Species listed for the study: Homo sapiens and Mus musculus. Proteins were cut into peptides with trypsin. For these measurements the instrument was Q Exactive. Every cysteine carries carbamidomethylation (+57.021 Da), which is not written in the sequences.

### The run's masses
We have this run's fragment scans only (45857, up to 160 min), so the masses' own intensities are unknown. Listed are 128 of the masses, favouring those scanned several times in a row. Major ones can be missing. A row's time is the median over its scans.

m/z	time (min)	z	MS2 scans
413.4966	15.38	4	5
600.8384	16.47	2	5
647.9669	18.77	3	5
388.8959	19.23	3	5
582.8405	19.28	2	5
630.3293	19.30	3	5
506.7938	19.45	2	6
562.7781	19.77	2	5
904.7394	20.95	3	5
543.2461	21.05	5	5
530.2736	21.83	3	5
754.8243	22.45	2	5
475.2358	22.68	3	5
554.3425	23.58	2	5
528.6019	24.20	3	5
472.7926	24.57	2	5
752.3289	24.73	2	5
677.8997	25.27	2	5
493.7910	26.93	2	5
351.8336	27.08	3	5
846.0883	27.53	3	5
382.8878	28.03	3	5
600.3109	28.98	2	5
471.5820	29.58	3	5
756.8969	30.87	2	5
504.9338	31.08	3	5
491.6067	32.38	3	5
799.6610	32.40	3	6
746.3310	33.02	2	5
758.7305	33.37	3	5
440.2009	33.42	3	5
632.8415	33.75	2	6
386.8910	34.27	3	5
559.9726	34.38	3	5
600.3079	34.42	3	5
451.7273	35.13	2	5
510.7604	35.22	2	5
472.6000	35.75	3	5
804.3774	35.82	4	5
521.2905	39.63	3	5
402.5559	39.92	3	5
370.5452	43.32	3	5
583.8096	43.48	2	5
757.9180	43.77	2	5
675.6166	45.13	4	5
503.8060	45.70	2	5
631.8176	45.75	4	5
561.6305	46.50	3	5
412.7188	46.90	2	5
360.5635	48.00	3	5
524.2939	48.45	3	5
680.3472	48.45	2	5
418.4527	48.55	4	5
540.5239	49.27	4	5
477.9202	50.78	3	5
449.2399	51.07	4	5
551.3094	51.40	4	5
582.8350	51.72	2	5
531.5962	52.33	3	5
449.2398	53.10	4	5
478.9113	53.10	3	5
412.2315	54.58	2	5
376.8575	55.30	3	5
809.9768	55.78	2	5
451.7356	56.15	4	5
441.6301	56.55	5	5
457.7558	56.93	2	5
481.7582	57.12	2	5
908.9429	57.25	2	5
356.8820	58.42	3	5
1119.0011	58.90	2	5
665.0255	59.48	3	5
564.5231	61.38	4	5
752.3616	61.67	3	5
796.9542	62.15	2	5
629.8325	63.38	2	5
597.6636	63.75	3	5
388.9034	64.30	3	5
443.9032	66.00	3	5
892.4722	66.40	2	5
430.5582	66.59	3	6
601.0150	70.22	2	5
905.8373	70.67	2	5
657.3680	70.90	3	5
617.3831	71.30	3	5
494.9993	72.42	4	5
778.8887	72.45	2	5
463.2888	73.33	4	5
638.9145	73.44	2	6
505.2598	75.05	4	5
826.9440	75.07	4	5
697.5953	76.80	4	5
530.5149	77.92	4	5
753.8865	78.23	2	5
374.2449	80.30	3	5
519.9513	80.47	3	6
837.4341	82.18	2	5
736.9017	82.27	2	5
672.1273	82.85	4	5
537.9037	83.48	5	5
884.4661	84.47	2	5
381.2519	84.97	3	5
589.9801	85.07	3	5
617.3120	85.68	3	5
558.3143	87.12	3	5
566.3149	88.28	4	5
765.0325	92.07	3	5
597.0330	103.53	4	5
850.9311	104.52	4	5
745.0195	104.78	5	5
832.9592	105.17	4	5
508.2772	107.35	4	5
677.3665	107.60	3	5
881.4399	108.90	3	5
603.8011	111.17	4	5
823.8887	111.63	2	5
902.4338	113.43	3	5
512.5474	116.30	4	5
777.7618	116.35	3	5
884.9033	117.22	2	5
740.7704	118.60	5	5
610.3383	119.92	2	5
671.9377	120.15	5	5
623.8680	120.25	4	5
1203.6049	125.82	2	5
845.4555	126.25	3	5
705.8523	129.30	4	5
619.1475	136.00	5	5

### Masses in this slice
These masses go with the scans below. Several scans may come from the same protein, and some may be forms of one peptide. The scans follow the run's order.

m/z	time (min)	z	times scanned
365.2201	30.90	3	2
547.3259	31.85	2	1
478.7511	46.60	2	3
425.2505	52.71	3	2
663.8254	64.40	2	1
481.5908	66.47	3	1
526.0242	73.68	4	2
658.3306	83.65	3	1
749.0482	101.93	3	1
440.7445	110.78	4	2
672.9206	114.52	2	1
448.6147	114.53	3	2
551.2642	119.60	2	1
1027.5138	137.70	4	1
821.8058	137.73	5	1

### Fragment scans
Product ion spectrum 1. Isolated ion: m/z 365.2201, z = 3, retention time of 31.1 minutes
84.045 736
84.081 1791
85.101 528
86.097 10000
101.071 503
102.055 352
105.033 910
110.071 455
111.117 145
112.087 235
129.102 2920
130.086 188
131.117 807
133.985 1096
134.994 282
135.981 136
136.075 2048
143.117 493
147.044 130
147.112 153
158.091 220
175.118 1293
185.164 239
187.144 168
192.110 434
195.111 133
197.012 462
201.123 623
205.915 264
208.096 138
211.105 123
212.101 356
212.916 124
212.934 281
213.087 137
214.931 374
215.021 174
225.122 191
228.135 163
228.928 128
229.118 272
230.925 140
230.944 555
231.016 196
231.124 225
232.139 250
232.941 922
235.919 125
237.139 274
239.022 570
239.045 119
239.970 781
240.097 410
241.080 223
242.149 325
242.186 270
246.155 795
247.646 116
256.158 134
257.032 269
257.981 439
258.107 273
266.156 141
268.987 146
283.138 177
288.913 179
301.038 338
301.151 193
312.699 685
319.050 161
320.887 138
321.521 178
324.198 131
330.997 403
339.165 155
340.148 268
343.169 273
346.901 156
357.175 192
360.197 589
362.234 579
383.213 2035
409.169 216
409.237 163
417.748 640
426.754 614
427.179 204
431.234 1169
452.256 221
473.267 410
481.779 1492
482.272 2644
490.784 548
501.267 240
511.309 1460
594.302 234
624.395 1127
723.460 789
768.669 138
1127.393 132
Peptide call: IQEVLKHAR
Confidence: almost certain, 99%
Next best: none found
Source protein: Large ribosomal subunit protein bL20m (MRPL20, Q9BYC9)
Annotation:
m/z 84.05: E-18 immonium
m/z 84.08: K-17 immonium
m/z 86.10: L/I immonium
m/z 101.07: Q immonium
m/z 102.06: E immonium
m/z 110.07: H immonium
m/z 112.09: R-17 immonium
m/z 158.09: y1-17
m/z 175.12: y1
m/z 192.11: y3^2+
m/z 201.12: EV-28 internal
m/z 211.11: EV-18 internal
m/z 225.12: b2-17
m/z 229.12: EV internal
m/z 240.10: QE-18 internal
m/z 242.15: b2
m/z 242.19: LK internal
m/z 246.16: y2
m/z 247.65: y4-17^2+
m/z 256.16: y4^2+
m/z 258.11: QE internal
m/z 312.70: y5^2+
m/z 339.17: QEV-18 internal
m/z 357.18: QEV internal
m/z 362.23: y6^2+
m/z 383.21: y3
m/z 417.75: y7-18^2+
m/z 426.75: y7^2+
m/z 481.78: y8-18^2+
m/z 482.27: y8-17^2+
m/z 490.78: y8^2+
m/z 511.31: y4
m/z 624.40: y5
m/z 723.46: y6

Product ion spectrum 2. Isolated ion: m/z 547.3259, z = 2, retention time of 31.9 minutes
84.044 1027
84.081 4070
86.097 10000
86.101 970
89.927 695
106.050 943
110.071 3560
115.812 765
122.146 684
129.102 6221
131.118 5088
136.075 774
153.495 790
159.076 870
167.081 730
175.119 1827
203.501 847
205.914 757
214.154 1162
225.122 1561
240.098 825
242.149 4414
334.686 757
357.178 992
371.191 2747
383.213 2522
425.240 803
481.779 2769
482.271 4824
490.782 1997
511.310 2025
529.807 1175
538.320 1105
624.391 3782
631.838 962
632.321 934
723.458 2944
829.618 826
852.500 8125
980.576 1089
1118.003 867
The same neutral mass as scan 1, at another charge. Recurring here: that scan's b2, y1, y3, y4, y5, y6 and y8^2+.
Peptide call: IQEVLKHAR
Confidence: almost certain, 99%
Next best: none found
Source protein: Large ribosomal subunit protein bL20m (MRPL20, Q9BYC9)
Annotation:
m/z 84.04: E-18 immonium
m/z 84.08: K-17 immonium
m/z 86.10: L/I immonium
m/z 110.07: H immonium
m/z 175.12: y1
m/z 214.15: a2
m/z 225.12: b2-17
m/z 242.15: b2
m/z 357.18: QEV internal
m/z 371.19: b3
m/z 383.21: y3
m/z 481.78: y8-18^2+
m/z 482.27: y8-17^2+
m/z 490.78: y8^2+
m/z 511.31: y4
m/z 538.32: precursor-18^2+
m/z 624.39: y5
m/z 723.46: y6
m/z 852.50: y7

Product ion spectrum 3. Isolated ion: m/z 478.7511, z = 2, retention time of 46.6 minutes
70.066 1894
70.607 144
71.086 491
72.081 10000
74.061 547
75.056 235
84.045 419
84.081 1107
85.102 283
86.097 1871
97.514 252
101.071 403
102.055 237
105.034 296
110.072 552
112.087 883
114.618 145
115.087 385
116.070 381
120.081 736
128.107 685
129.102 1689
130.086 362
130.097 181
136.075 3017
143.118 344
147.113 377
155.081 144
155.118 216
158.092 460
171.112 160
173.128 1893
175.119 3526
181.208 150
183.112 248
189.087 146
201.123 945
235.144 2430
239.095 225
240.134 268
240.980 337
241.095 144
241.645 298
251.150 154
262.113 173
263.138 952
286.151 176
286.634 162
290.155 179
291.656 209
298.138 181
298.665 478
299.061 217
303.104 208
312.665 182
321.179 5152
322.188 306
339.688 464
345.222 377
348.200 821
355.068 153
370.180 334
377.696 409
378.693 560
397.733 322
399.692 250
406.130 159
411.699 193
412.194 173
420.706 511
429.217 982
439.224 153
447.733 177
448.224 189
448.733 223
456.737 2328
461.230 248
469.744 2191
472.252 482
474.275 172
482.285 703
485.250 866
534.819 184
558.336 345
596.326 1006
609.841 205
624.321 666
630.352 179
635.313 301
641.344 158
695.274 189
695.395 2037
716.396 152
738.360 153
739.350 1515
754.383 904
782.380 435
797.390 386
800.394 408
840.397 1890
Peptide call: VTDRYFR
Confidence: almost certain, 99%
Next best: none found
Source protein: Large ribosomal subunit protein bL20m (MRPL20, Q9BYC9)
Annotation:
m/z 72.08: V immonium
m/z 74.06: T immonium
m/z 112.09: R-17 immonium
m/z 120.08: F immonium
m/z 136.08: Y immonium
m/z 158.09: y1-17
m/z 173.13: a2
m/z 175.12: y1
m/z 183.11: b2-18
m/z 201.12: b2
m/z 298.14: b3-18
m/z 312.67: y4-17^2+
m/z 321.18: y4^2+
m/z 322.19: y2
m/z 370.18: y5-17^2+
m/z 378.69: y5^2+
m/z 420.71: y6-17^2+
m/z 429.22: y6^2+
m/z 469.74: precursor-18^2+
m/z 472.25: b4
m/z 485.25: y3
m/z 624.32: y4-17
m/z 635.31: b5
m/z 641.34: y4
m/z 738.36: y5-18
m/z 739.35: y5-17
m/z 754.38: a6
m/z 782.38: b6
m/z 840.40: y6-17

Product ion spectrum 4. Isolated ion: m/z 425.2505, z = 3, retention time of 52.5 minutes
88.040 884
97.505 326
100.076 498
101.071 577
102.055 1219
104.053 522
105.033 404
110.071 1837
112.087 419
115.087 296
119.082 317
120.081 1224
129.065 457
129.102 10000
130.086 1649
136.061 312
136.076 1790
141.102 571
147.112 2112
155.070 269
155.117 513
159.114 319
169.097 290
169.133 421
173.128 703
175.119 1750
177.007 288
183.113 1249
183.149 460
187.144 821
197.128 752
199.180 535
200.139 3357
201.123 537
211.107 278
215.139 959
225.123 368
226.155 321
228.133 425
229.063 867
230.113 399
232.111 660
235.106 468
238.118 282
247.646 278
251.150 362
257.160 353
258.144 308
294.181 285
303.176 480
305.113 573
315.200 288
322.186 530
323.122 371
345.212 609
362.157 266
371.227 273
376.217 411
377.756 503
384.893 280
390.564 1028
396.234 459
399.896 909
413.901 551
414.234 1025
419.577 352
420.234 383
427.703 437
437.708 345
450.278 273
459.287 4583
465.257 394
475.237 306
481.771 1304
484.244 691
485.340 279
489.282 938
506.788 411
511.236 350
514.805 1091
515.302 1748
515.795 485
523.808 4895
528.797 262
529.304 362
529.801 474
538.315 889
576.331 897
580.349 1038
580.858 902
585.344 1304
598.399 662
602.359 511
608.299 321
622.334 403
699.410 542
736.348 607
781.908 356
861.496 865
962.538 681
Peptide call: NLEYRPVKVR
Confidence: almost certain, 99%
Next best: none found
Source protein: Surfeit locus protein 1 (SURF1, Q15526)
Annotation:
m/z 102.06: E immonium
m/z 112.09: R-17 immonium
m/z 136.08: Y immonium
m/z 175.12: y1
m/z 200.14: a2
m/z 211.11: b2-17
m/z 228.13: b2
m/z 257.16: y2-17
m/z 377.76: y6^2+
m/z 419.58: precursor-17^3+
m/z 459.29: y7^2+
m/z 514.81: y8-18^2+
m/z 523.81: y8^2+
m/z 580.35: y9^2+
m/z 598.40: y5

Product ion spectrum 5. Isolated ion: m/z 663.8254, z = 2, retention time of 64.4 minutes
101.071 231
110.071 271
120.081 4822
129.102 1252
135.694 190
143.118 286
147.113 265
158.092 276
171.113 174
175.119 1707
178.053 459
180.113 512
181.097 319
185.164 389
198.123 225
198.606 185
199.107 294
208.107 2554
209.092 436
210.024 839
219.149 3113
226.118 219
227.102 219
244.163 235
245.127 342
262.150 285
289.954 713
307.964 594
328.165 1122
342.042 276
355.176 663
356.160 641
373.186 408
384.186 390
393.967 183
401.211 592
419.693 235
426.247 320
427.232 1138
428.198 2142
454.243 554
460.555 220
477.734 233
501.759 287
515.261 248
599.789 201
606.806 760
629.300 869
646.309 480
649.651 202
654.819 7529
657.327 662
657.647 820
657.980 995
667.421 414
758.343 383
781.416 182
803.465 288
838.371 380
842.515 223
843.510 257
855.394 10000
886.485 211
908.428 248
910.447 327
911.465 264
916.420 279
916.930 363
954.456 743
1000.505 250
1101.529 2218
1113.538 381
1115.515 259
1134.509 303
Peptide call: QPFVPENNPER
Confidence: almost certain, 99%
Next best: none found
Source protein: Surfeit locus protein 1 (SURF1, Q15526)
Annotation:
m/z 101.07: a1
m/z 120.08: F immonium
m/z 158.09: y1-17
m/z 175.12: y1
m/z 198.12: a2
m/z 199.11: PE-28 internal
m/z 208.11: b2-18
m/z 209.09: b2-17
m/z 226.12: b2
m/z 227.10: PE internal
m/z 245.13: PF internal
m/z 355.18: b3-18
m/z 356.16: b3-17
m/z 373.19: b3
m/z 384.19: y3-17
m/z 401.21: y3
m/z 419.69: y7-17^2+
m/z 428.20: y7^2+
m/z 454.24: b4-18
m/z 477.73: y8^2+
m/z 515.26: y4
m/z 599.79: y10^2+
m/z 629.30: y5
m/z 654.82: precursor-18^2+
m/z 758.34: y6
m/z 838.37: y7-17
m/z 855.39: y7
m/z 908.43: b8-18
m/z 954.46: y8
m/z 1101.53: y9
m/z 1134.51: b10-18

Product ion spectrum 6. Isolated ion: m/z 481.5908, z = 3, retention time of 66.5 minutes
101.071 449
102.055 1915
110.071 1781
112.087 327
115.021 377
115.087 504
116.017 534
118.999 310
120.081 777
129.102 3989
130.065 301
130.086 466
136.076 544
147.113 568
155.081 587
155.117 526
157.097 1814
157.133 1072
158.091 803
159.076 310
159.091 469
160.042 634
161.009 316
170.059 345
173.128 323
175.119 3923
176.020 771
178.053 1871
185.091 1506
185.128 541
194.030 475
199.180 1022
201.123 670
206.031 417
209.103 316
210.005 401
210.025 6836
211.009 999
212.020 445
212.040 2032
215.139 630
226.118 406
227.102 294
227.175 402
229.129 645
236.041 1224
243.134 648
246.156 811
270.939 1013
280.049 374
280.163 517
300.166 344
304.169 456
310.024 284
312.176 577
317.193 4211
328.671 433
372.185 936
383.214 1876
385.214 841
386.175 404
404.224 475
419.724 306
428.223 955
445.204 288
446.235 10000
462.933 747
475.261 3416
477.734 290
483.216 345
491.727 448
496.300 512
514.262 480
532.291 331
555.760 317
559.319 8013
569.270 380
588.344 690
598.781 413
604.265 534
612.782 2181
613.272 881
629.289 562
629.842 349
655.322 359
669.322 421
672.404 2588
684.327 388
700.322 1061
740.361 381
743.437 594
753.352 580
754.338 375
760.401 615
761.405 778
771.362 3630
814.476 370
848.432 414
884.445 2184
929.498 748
Peptide call: SPSNKDAALLEAAR
Confidence: almost certain, 99%
Next best: none found
Source protein: Mitochondrial disaggregase (CLPB, Q9H078)
Annotation:
m/z 102.06: E immonium
m/z 112.09: R-17 immonium
m/z 157.10: a2
m/z 157.13: AL-28 internal
m/z 158.09: y1-17
m/z 175.12: y1
m/z 185.09: b2
m/z 185.13: AL internal
m/z 199.18: LL-28 internal
m/z 215.14: LE-28 internal
m/z 227.18: LL internal
m/z 229.13: y2-17
m/z 243.13: LE internal
m/z 246.16: y2
m/z 280.16: y5^2+
m/z 300.17: y3-17
m/z 317.19: y3
m/z 428.22: y4-18
m/z 445.20: SNKD internal
m/z 446.24: y4
m/z 514.26: b5
m/z 559.32: y5
m/z 629.29: b6
m/z 629.84: y12^2+
m/z 672.40: y6
m/z 700.32: b7
m/z 743.44: y7
m/z 753.35: b8-18
m/z 754.34: b8-17
m/z 771.36: b8
m/z 814.48: y8
m/z 884.45: b9
m/z 929.50: y9

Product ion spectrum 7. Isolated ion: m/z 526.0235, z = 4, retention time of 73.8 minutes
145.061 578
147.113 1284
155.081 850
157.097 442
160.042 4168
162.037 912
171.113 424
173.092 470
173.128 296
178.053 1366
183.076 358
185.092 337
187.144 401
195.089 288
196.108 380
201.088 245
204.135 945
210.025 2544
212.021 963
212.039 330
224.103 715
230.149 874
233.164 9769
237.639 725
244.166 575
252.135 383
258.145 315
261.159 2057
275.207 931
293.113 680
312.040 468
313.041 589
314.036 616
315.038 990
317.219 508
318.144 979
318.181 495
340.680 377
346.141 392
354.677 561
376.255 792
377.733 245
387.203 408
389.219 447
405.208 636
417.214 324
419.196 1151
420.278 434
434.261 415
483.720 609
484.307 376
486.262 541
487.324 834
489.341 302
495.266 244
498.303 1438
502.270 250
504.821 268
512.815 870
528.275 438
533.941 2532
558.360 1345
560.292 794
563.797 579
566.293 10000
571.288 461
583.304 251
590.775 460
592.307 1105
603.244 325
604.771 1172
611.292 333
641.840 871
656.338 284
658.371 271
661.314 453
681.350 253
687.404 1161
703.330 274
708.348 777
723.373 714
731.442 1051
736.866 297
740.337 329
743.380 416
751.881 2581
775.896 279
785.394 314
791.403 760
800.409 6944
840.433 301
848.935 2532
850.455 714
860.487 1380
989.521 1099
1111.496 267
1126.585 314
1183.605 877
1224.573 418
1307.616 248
Peptide call: FIGSPPGYVGHEEGGQLTKK
Confidence: almost certain, 99%
Next best: none found
Source protein: Mitochondrial disaggregase (CLPB, Q9H078)
Annotation:
m/z 145.06: GS internal
m/z 147.11: y1
m/z 155.08: PG internal
m/z 157.10: VG internal
m/z 171.11: IG internal
m/z 185.09: SP internal
m/z 195.09: GH internal
m/z 230.15: TK internal
m/z 233.16: a2
m/z 252.14: PPG internal
m/z 258.15: IGS internal
m/z 261.16: b2
m/z 275.21: y2
m/z 318.14: PGY internal
m/z 318.18: b3
m/z 376.26: y3
m/z 387.20: b4-18
m/z 405.21: b4
m/z 417.21: PGYV internal
m/z 486.26: y9-18^2+
m/z 489.34: y4
m/z 495.27: y9^2+
m/z 502.27: b5
m/z 533.94: y15^3+
m/z 563.80: y10^2+
m/z 566.29: y16^3+
m/z 571.29: PPGYVG internal
m/z 583.30: y11-18^2+
m/z 592.31: y11^2+
m/z 611.29: PGYVGH internal
m/z 641.84: y12^2+
m/z 656.34: b7
m/z 723.37: y13^2+
m/z 731.44: y7
m/z 751.88: y14^2+
m/z 791.40: y15-18^2+
m/z 800.41: y15^2+
m/z 848.94: y16^2+
m/z 860.49: y8
m/z 989.52: y9
m/z 1126.59: y10
m/z 1183.61: y11

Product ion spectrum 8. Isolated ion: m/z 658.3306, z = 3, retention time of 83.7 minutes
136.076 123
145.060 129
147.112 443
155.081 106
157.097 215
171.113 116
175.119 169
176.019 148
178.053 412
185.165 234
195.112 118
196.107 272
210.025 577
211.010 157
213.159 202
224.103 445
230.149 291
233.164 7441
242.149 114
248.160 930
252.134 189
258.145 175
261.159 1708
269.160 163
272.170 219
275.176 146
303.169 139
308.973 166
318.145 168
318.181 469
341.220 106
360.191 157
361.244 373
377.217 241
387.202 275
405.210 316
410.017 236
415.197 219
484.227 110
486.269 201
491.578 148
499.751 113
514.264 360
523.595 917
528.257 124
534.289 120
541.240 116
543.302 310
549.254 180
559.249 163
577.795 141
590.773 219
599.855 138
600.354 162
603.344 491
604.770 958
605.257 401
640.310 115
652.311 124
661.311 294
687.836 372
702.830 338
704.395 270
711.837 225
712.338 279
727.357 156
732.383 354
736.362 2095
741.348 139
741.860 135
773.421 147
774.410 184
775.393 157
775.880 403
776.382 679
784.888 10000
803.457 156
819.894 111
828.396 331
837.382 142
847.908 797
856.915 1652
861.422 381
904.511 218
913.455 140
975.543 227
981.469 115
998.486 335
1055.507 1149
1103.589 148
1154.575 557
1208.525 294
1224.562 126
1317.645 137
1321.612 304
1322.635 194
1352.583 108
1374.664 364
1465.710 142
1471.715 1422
Compared with scan 7, this peptide measures about 128.09 Da lighter. Recurring here: scan 7's b2, b3, b4 and y1. Moved by the same mass: scan 7's y3 to 248.16 (y2 here), y4 to 361.24 (y3 here), y7 to 603.34 (y6 here), y8 to 732.38 (y7 here), y9 to 861.42 (y8 here).
Peptide call: FIGSPPGYVGHEEGGQLTK
Confidence: almost certain, 99%
Next best: none found
Source protein: Mitochondrial disaggregase (CLPB, Q9H078)
Annotation:
m/z 136.08: Y immonium
m/z 145.06: GS internal
m/z 147.11: y1
m/z 155.08: PG internal
m/z 157.10: VG internal
m/z 171.11: IG internal
m/z 195.11: PP internal
m/z 230.15: y2-18
m/z 233.16: a2
m/z 242.15: QL internal
m/z 248.16: y2
m/z 252.13: PPG internal
m/z 258.15: IGS internal
m/z 261.16: b2
m/z 318.15: PGY internal
m/z 318.18: b3
m/z 361.24: y3
m/z 377.22: a4
m/z 387.20: b4-18
m/z 405.21: b4
m/z 415.20: PPGY internal
m/z 499.75: y9^2+
m/z 514.26: PPGYV internal
m/z 528.26: y10^2+
m/z 577.80: y11^2+
m/z 603.34: y6
m/z 687.84: y13^2+
m/z 727.36: y14-18^2+
m/z 732.38: y7
m/z 736.36: y14^2+
m/z 775.88: y15-18^2+
m/z 776.38: y15-17^2+
m/z 784.89: y15^2+
m/z 819.89: y16-17^2+
m/z 828.40: y16^2+
m/z 847.91: y17-18^2+
m/z 856.92: y17^2+
m/z 861.42: y8
m/z 913.46: y18^2+
m/z 981.47: y9-17
m/z 998.49: y9
m/z 1055.51: y10
m/z 1154.58: y11
m/z 1317.65: y12
m/z 1374.66: y13
m/z 1471.72: y14

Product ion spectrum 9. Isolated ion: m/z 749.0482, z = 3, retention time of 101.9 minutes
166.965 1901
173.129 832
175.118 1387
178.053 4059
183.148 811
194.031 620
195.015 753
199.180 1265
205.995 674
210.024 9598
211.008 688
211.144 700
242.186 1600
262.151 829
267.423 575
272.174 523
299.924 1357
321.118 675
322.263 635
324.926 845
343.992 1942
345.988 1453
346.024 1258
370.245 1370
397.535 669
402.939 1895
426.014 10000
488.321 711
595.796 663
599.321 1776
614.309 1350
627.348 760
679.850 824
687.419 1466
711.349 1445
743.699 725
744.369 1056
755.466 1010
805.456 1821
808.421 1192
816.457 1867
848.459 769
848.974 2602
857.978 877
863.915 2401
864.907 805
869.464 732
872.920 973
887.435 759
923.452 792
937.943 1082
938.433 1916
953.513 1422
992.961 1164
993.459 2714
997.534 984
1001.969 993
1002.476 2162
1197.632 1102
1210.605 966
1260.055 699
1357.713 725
Peptide call: LKQMQEEFQEHEAQLLSR isolated at M+1
Confidence: highly likely, 85%
Next best: another sequence or form (less likely, 15%)
Source protein: Mitochondrial ubiquitin ligase activator of NFKB 1 (MUL1, Q969V5)
Annotation:
m/z 175.12: y1
m/z 242.19: b2
m/z 262.15: y2
m/z 370.25: b3
m/z 488.32: y4
m/z 687.42: y6
m/z 816.46: y7
m/z 863.92: y14-17^2+
m/z 887.44: b7
m/z 937.94: y15^2+
m/z 953.51: y8
m/z 992.96: y16-18^2+
m/z 993.46: y16-17^2+
m/z 1001.97: y16^2+
m/z 1002.48: y16^2+ isotope
m/z 1210.61: y10
m/z 1357.71: y11

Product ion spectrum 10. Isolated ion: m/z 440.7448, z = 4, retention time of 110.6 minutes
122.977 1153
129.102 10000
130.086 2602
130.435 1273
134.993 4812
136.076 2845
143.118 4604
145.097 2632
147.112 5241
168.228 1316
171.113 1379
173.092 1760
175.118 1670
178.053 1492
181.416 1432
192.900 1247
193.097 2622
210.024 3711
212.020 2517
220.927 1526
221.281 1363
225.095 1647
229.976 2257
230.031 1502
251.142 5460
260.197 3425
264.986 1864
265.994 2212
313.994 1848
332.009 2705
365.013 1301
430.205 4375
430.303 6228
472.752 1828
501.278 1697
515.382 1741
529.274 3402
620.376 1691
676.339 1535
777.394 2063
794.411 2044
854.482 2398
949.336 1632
Peptide call: SARDVFTKGYGFGLIK isolated at M+1
Confidence: almost certain, 99%
Next best: none found
Source protein: Non-selective voltage-gated ion channel VDAC1 (VDAC1, P21796)
Annotation:
m/z 129.10: y1-18
m/z 130.09: y1-17
m/z 136.08: Y immonium
m/z 147.11: y1
m/z 260.20: y2
m/z 430.21: b4
m/z 430.30: y4
m/z 472.75: b9-18^2+
m/z 501.28: a5
m/z 529.27: b5
m/z 676.34: b6
m/z 777.39: b7
m/z 854.48: y8

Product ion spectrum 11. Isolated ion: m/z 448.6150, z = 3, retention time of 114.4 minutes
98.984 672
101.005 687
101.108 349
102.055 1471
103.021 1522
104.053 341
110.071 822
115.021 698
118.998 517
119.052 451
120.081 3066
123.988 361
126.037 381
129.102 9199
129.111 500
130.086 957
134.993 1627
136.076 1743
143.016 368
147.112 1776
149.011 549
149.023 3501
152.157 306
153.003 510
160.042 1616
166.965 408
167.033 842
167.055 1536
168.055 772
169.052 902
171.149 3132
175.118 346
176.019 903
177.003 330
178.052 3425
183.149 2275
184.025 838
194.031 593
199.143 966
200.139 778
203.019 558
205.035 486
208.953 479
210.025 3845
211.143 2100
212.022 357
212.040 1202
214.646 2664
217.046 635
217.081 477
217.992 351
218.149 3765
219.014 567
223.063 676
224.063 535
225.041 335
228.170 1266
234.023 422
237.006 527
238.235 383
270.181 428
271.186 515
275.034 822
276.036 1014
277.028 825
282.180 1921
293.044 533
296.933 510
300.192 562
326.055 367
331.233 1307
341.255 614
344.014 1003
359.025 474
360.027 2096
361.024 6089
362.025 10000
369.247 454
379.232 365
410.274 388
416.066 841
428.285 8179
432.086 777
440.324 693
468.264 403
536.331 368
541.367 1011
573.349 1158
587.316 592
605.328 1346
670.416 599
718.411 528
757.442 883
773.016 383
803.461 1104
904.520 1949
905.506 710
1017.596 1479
Peptide call: VVKLFSELPLAK
Confidence: almost certain, 99%
Next best: none found
Source protein: Small ribosomal subunit protein mS33 (MRPS33, Q9Y291)
Annotation:
m/z 101.11: K immonium
m/z 102.06: E immonium
m/z 120.08: F immonium
m/z 129.10: y1-18
m/z 130.09: y1-17
m/z 147.11: y1
m/z 171.15: a2
m/z 199.14: b2
m/z 200.14: y2-18
m/z 214.65: y4^2+
m/z 218.15: y2
m/z 271.19: y5^2+
m/z 282.18: PLA internal
m/z 331.23: y3
m/z 341.26: VKL internal
m/z 410.27: y4-18
m/z 428.29: y4
m/z 440.32: b4
m/z 541.37: y5
m/z 573.35: y10^2+
m/z 670.42: y6
m/z 757.44: y7
m/z 803.46: b7
m/z 904.52: y8
m/z 1017.60: y9

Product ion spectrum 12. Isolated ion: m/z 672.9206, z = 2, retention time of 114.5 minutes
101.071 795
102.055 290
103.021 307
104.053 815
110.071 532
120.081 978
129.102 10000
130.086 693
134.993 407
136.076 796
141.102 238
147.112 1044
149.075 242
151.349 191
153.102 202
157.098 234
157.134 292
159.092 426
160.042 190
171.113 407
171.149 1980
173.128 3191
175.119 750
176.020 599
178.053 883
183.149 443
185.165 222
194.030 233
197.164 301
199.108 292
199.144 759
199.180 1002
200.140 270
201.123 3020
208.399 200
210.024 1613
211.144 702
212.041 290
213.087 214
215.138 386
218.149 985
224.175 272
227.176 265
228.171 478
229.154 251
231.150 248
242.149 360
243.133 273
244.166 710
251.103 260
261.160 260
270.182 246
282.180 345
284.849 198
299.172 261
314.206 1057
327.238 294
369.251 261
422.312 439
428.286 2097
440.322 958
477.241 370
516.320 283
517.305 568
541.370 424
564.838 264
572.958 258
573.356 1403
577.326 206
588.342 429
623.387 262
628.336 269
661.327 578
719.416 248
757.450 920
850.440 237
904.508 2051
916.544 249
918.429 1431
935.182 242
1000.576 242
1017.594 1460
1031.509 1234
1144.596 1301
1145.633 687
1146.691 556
Peptide call: VVKLFSELPLAK isolated at M+1
Confidence: almost certain, 99%
Next best: none found
Source protein: Small ribosomal subunit protein mS33 (MRPS33, Q9Y291)
Annotation:
m/z 102.06: E immonium
m/z 120.08: F immonium
m/z 129.10: y1-18
m/z 130.09: y1-17
m/z 147.11: y1
m/z 171.15: a2
m/z 199.14: b2
m/z 200.14: y2-18
m/z 201.12: y2-17
m/z 218.15: y2
m/z 282.18: PLA internal
m/z 314.21: y3-17
m/z 327.24: b3
m/z 422.31: b4-18
m/z 428.29: y4
m/z 440.32: b4
m/z 541.37: y5
m/z 564.84: y10-17^2+
m/z 757.45: y7
m/z 904.51: y8
m/z 916.54: b8
m/z 1000.58: y9-17
m/z 1017.59: y9

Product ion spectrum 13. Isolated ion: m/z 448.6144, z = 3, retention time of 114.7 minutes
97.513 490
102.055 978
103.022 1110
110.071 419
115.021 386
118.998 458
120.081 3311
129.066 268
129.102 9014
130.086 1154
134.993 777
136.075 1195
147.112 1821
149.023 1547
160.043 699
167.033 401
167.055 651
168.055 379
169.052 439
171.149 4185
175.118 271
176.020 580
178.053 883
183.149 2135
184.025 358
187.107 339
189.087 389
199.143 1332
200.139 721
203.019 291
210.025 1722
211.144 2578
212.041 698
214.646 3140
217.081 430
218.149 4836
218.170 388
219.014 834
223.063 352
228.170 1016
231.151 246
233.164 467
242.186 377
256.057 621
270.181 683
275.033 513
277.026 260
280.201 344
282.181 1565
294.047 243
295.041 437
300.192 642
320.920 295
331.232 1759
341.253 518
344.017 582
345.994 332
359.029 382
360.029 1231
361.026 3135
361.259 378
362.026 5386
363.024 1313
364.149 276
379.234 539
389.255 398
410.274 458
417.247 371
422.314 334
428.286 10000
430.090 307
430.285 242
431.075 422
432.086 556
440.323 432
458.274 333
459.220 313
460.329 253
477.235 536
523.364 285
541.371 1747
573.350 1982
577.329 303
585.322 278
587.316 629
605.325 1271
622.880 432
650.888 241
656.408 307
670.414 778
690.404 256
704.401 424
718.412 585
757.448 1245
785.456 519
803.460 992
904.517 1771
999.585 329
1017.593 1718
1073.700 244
Same precursor as scan 11 and at about the same time. Recurring here: scan 11's y4, y4^2+, y5, y6, y7, y8, y9 and y10^2+.
Peptide call: VVKLFSELPLAK
Confidence: almost certain, 99%
Next best: none found
Source protein: Small ribosomal subunit protein mS33 (MRPS33, Q9Y291)
Annotation:
m/z 102.06: E immonium
m/z 120.08: F immonium
m/z 129.10: y1-18
m/z 130.09: y1-17
m/z 147.11: y1
m/z 171.15: a2
m/z 183.15: LP-28 internal
m/z 189.09: SE-28 internal
m/z 199.14: b2
m/z 200.14: y2-18
m/z 211.14: LP internal
m/z 214.65: y4^2+
m/z 217.08: SE internal
m/z 218.15: y2
m/z 228.17: VK internal
m/z 242.19: KL internal
m/z 282.18: PLA internal
m/z 331.23: y3
m/z 341.25: VKL internal
m/z 364.15: FSE internal
m/z 389.26: KLF internal
m/z 410.27: y4-18
m/z 422.31: b4-18
m/z 428.29: y4
m/z 440.32: b4
m/z 477.24: LFSE internal
m/z 541.37: y5
m/z 573.35: y10^2+
m/z 622.88: y11^2+
m/z 656.41: b6-18
m/z 670.41: y6
m/z 757.45: y7
m/z 785.46: b7-18
m/z 803.46: b7
m/z 904.52: y8
m/z 999.59: y9-18
m/z 1017.59: y9

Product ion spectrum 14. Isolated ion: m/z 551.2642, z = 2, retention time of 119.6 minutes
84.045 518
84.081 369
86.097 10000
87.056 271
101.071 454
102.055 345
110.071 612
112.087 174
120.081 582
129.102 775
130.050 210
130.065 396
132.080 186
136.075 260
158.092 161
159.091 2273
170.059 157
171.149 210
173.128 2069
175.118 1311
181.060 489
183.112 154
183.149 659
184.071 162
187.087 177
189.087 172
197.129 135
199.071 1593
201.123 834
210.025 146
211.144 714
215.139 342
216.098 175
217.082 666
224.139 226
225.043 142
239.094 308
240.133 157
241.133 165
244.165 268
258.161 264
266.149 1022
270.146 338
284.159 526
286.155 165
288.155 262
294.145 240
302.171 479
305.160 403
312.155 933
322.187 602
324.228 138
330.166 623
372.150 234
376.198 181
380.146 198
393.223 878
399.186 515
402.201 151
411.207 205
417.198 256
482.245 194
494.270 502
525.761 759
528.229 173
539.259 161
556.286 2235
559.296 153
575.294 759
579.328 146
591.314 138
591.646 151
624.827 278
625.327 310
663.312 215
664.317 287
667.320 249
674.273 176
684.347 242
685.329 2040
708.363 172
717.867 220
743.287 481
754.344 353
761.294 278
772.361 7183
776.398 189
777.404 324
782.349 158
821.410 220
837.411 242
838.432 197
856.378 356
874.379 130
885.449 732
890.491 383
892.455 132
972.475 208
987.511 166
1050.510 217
Peptide call: [Acetyl]-SSLSEYAFR
Confidence: almost certain, 99%
Next best: none found
Source protein: Small ribosomal subunit protein mS33 (MRPS33, Q9Y291)
Annotation:
m/z 84.05: E-18 immonium
m/z 86.10: L/I immonium
m/z 102.06: a1
m/z 112.09: R-17 immonium
m/z 120.08: F immonium
m/z 130.05: b1
m/z 136.08: Y immonium
m/z 158.09: y1-17
m/z 173.13: SL-28 internal
m/z 175.12: y1
m/z 183.11: SL-18 internal
m/z 189.09: a2
m/z 199.07: b2-18
m/z 201.12: SL internal
m/z 217.08: b2
m/z 270.15: SLS-18 internal
m/z 288.16: SLS internal
m/z 302.17: a3
m/z 305.16: y2-17
m/z 312.16: b3-18
m/z 322.19: y2
m/z 330.17: b3
m/z 376.20: y3-17
m/z 380.15: SEY internal
m/z 393.22: y3
m/z 399.19: b4-18
m/z 417.20: b4
m/z 528.23: b5-18
m/z 539.26: y4-17
m/z 556.29: y4
m/z 667.32: y5-18
m/z 685.33: y5
m/z 754.34: y6-18
m/z 772.36: y6
m/z 885.45: y7
m/z 972.48: y8

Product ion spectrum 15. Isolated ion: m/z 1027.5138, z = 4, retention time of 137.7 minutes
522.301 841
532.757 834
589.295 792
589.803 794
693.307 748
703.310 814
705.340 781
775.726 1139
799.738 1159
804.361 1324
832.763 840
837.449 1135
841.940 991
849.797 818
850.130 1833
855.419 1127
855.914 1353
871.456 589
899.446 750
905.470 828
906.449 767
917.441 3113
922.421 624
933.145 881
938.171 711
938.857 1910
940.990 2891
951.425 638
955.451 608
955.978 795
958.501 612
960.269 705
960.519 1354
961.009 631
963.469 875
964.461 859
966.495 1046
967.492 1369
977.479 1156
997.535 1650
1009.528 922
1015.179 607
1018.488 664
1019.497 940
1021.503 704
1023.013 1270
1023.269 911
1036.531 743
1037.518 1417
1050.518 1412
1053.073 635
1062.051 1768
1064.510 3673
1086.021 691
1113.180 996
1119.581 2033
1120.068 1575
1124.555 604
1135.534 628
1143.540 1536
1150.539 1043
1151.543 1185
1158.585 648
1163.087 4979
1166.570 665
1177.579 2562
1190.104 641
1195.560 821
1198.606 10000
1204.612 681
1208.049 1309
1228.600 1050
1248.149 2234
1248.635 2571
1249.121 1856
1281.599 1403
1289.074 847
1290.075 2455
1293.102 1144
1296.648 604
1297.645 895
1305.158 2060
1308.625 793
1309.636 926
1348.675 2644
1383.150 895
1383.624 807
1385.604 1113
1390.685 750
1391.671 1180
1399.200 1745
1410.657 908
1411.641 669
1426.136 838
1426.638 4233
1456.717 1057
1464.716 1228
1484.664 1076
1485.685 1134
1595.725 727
Peptide call: TIDCKDAIFIMTSNVASDEIAQHALQLRQEALEMSR isolated at M+2
Confidence: highly likely, 90%
Next best: none found
Source protein: Mitochondrial disaggregase (CLPB, Q9H078)
Annotation:
m/z 532.76: b9^2+
m/z 589.30: b10^2+
m/z 705.34: b12^2+
m/z 775.73: y20^3+
m/z 804.36: b7
m/z 855.42: b15^2+
m/z 855.91: b15^2+ isotope
m/z 899.45: y24^3+
m/z 905.47: y15^2+
m/z 917.44: b8
m/z 933.15: y25^3+
m/z 940.99: y16^2+
m/z 963.47: y8
m/z 997.54: y17^2+
m/z 1062.05: y18^2+
m/z 1064.51: b9
m/z 1119.58: y19^2+
m/z 1163.09: y20^2+
m/z 1177.58: b10
m/z 1190.10: y21-17^2+
m/z 1198.61: y21^2+
m/z 1248.15: y22^2+
m/z 1296.65: y23-17^2+
m/z 1297.65: y34^3+
m/z 1305.16: y23^2+
m/z 1308.63: b11
m/z 1309.64: b11 isotope
m/z 1348.68: y24^2+
m/z 1390.69: y25-17^2+
m/z 1391.67: b12-18
m/z 1399.20: y25^2+
m/z 1464.72: y26^2+

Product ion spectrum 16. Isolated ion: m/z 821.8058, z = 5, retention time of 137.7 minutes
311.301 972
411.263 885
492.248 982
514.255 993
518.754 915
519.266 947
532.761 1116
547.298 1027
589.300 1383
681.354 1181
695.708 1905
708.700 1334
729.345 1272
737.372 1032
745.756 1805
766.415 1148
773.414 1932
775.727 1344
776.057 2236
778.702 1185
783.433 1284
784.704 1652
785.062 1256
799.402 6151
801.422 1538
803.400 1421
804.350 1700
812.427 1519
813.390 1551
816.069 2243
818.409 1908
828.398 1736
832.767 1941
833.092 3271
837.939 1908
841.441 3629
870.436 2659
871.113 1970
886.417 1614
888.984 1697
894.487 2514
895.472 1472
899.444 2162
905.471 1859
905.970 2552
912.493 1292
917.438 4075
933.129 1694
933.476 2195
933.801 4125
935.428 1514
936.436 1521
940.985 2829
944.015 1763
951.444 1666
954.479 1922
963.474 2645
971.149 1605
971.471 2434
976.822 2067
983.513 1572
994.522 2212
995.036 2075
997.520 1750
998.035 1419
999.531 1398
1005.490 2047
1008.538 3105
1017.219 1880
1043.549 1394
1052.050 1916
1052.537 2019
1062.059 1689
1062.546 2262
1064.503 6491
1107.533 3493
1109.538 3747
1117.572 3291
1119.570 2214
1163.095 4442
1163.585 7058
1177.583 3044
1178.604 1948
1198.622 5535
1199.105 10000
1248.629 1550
Peptide call: TIDCKDAIFIMTSNVASDEIAQHALQLRQEALEMSR
Confidence: highly likely, 90%
Next best: none found
Source protein: Mitochondrial disaggregase (CLPB, Q9H078)
Annotation:
m/z 532.76: b9^2+
m/z 589.30: b10^2+
m/z 775.73: y20^3+
m/z 776.06: y20^3+ isotope
m/z 799.40: y21^3+
m/z 804.35: b7
m/z 818.41: precursor-17^5+
m/z 841.44: y14^2+
m/z 870.44: y23^3+
m/z 899.44: y24^3+
m/z 905.47: y15^2+
m/z 905.97: y15^2+ isotope
m/z 917.44: b8
m/z 933.13: y25^3+
m/z 940.99: y16^2+
m/z 963.47: y8
m/z 976.82: y26^3+
m/z 997.52: y17^2+
m/z 1062.06: y18^2+
m/z 1064.50: b9
m/z 1119.57: y9
m/z 1163.10: y20^2+
m/z 1177.58: b10
m/z 1198.62: y21^2+

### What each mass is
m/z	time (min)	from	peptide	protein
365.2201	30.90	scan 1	IQEVLKHAR	MRPL20
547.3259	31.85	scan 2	IQEVLKHAR	MRPL20
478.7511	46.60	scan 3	VTDRYFR	MRPL20
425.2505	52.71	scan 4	NLEYRPVKVR	SURF1
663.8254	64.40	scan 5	QPFVPENNPER	SURF1
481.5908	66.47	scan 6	SPSNKDAALLEAAR	CLPB
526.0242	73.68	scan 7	FIGSPPGYVGHEEGGQLTKK	CLPB
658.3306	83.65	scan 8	FIGSPPGYVGHEEGGQLTK	CLPB
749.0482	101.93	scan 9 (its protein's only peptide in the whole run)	LKQMQEEFQEHEAQLLSR isolated at M+1	MUL1 (rests on one peptide)
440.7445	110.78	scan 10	SARDVFTKGYGFGLIK isolated at M+1	VDAC1
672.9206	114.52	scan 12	VVKLFSELPLAK isolated at M+1	MRPS33
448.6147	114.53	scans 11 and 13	VVKLFSELPLAK	MRPS33
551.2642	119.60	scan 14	[Acetyl]-SSLSEYAFR	MRPS33
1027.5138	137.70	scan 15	TIDCKDAIFIMTSNVASDEIAQHALQLRQEALEMSR isolated at M+2	CLPB
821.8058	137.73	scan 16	TIDCKDAIFIMTSNVASDEIAQHALQLRQEALEMSR	CLPB

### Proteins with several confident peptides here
- Scans 1, 2 and 3: 2 peptides of Large ribosomal subunit protein bL20m (MRPL20, Q9BYC9). These scans cover residues 14-29 of its 149 residues.
- Scans 4 and 5: 2 peptides of Surfeit locus protein 1 (SURF1, Q15526). These scans cover residues 114-123 and 214-224 of its 300 residues.
- Scans 6, 7, 8, 15 and 16: 4 peptides of Mitochondrial disaggregase (CLPB, Q9H078). These scans cover residues 130-143, 423-442 and 483-518 of its 707 residues.
- Scans 11, 12, 13 and 14: 2 peptides of Small ribosomal subunit protein mS33 (MRPS33, Q9Y291). These scans cover residues 2-10 and 33-44 of its 106 residues.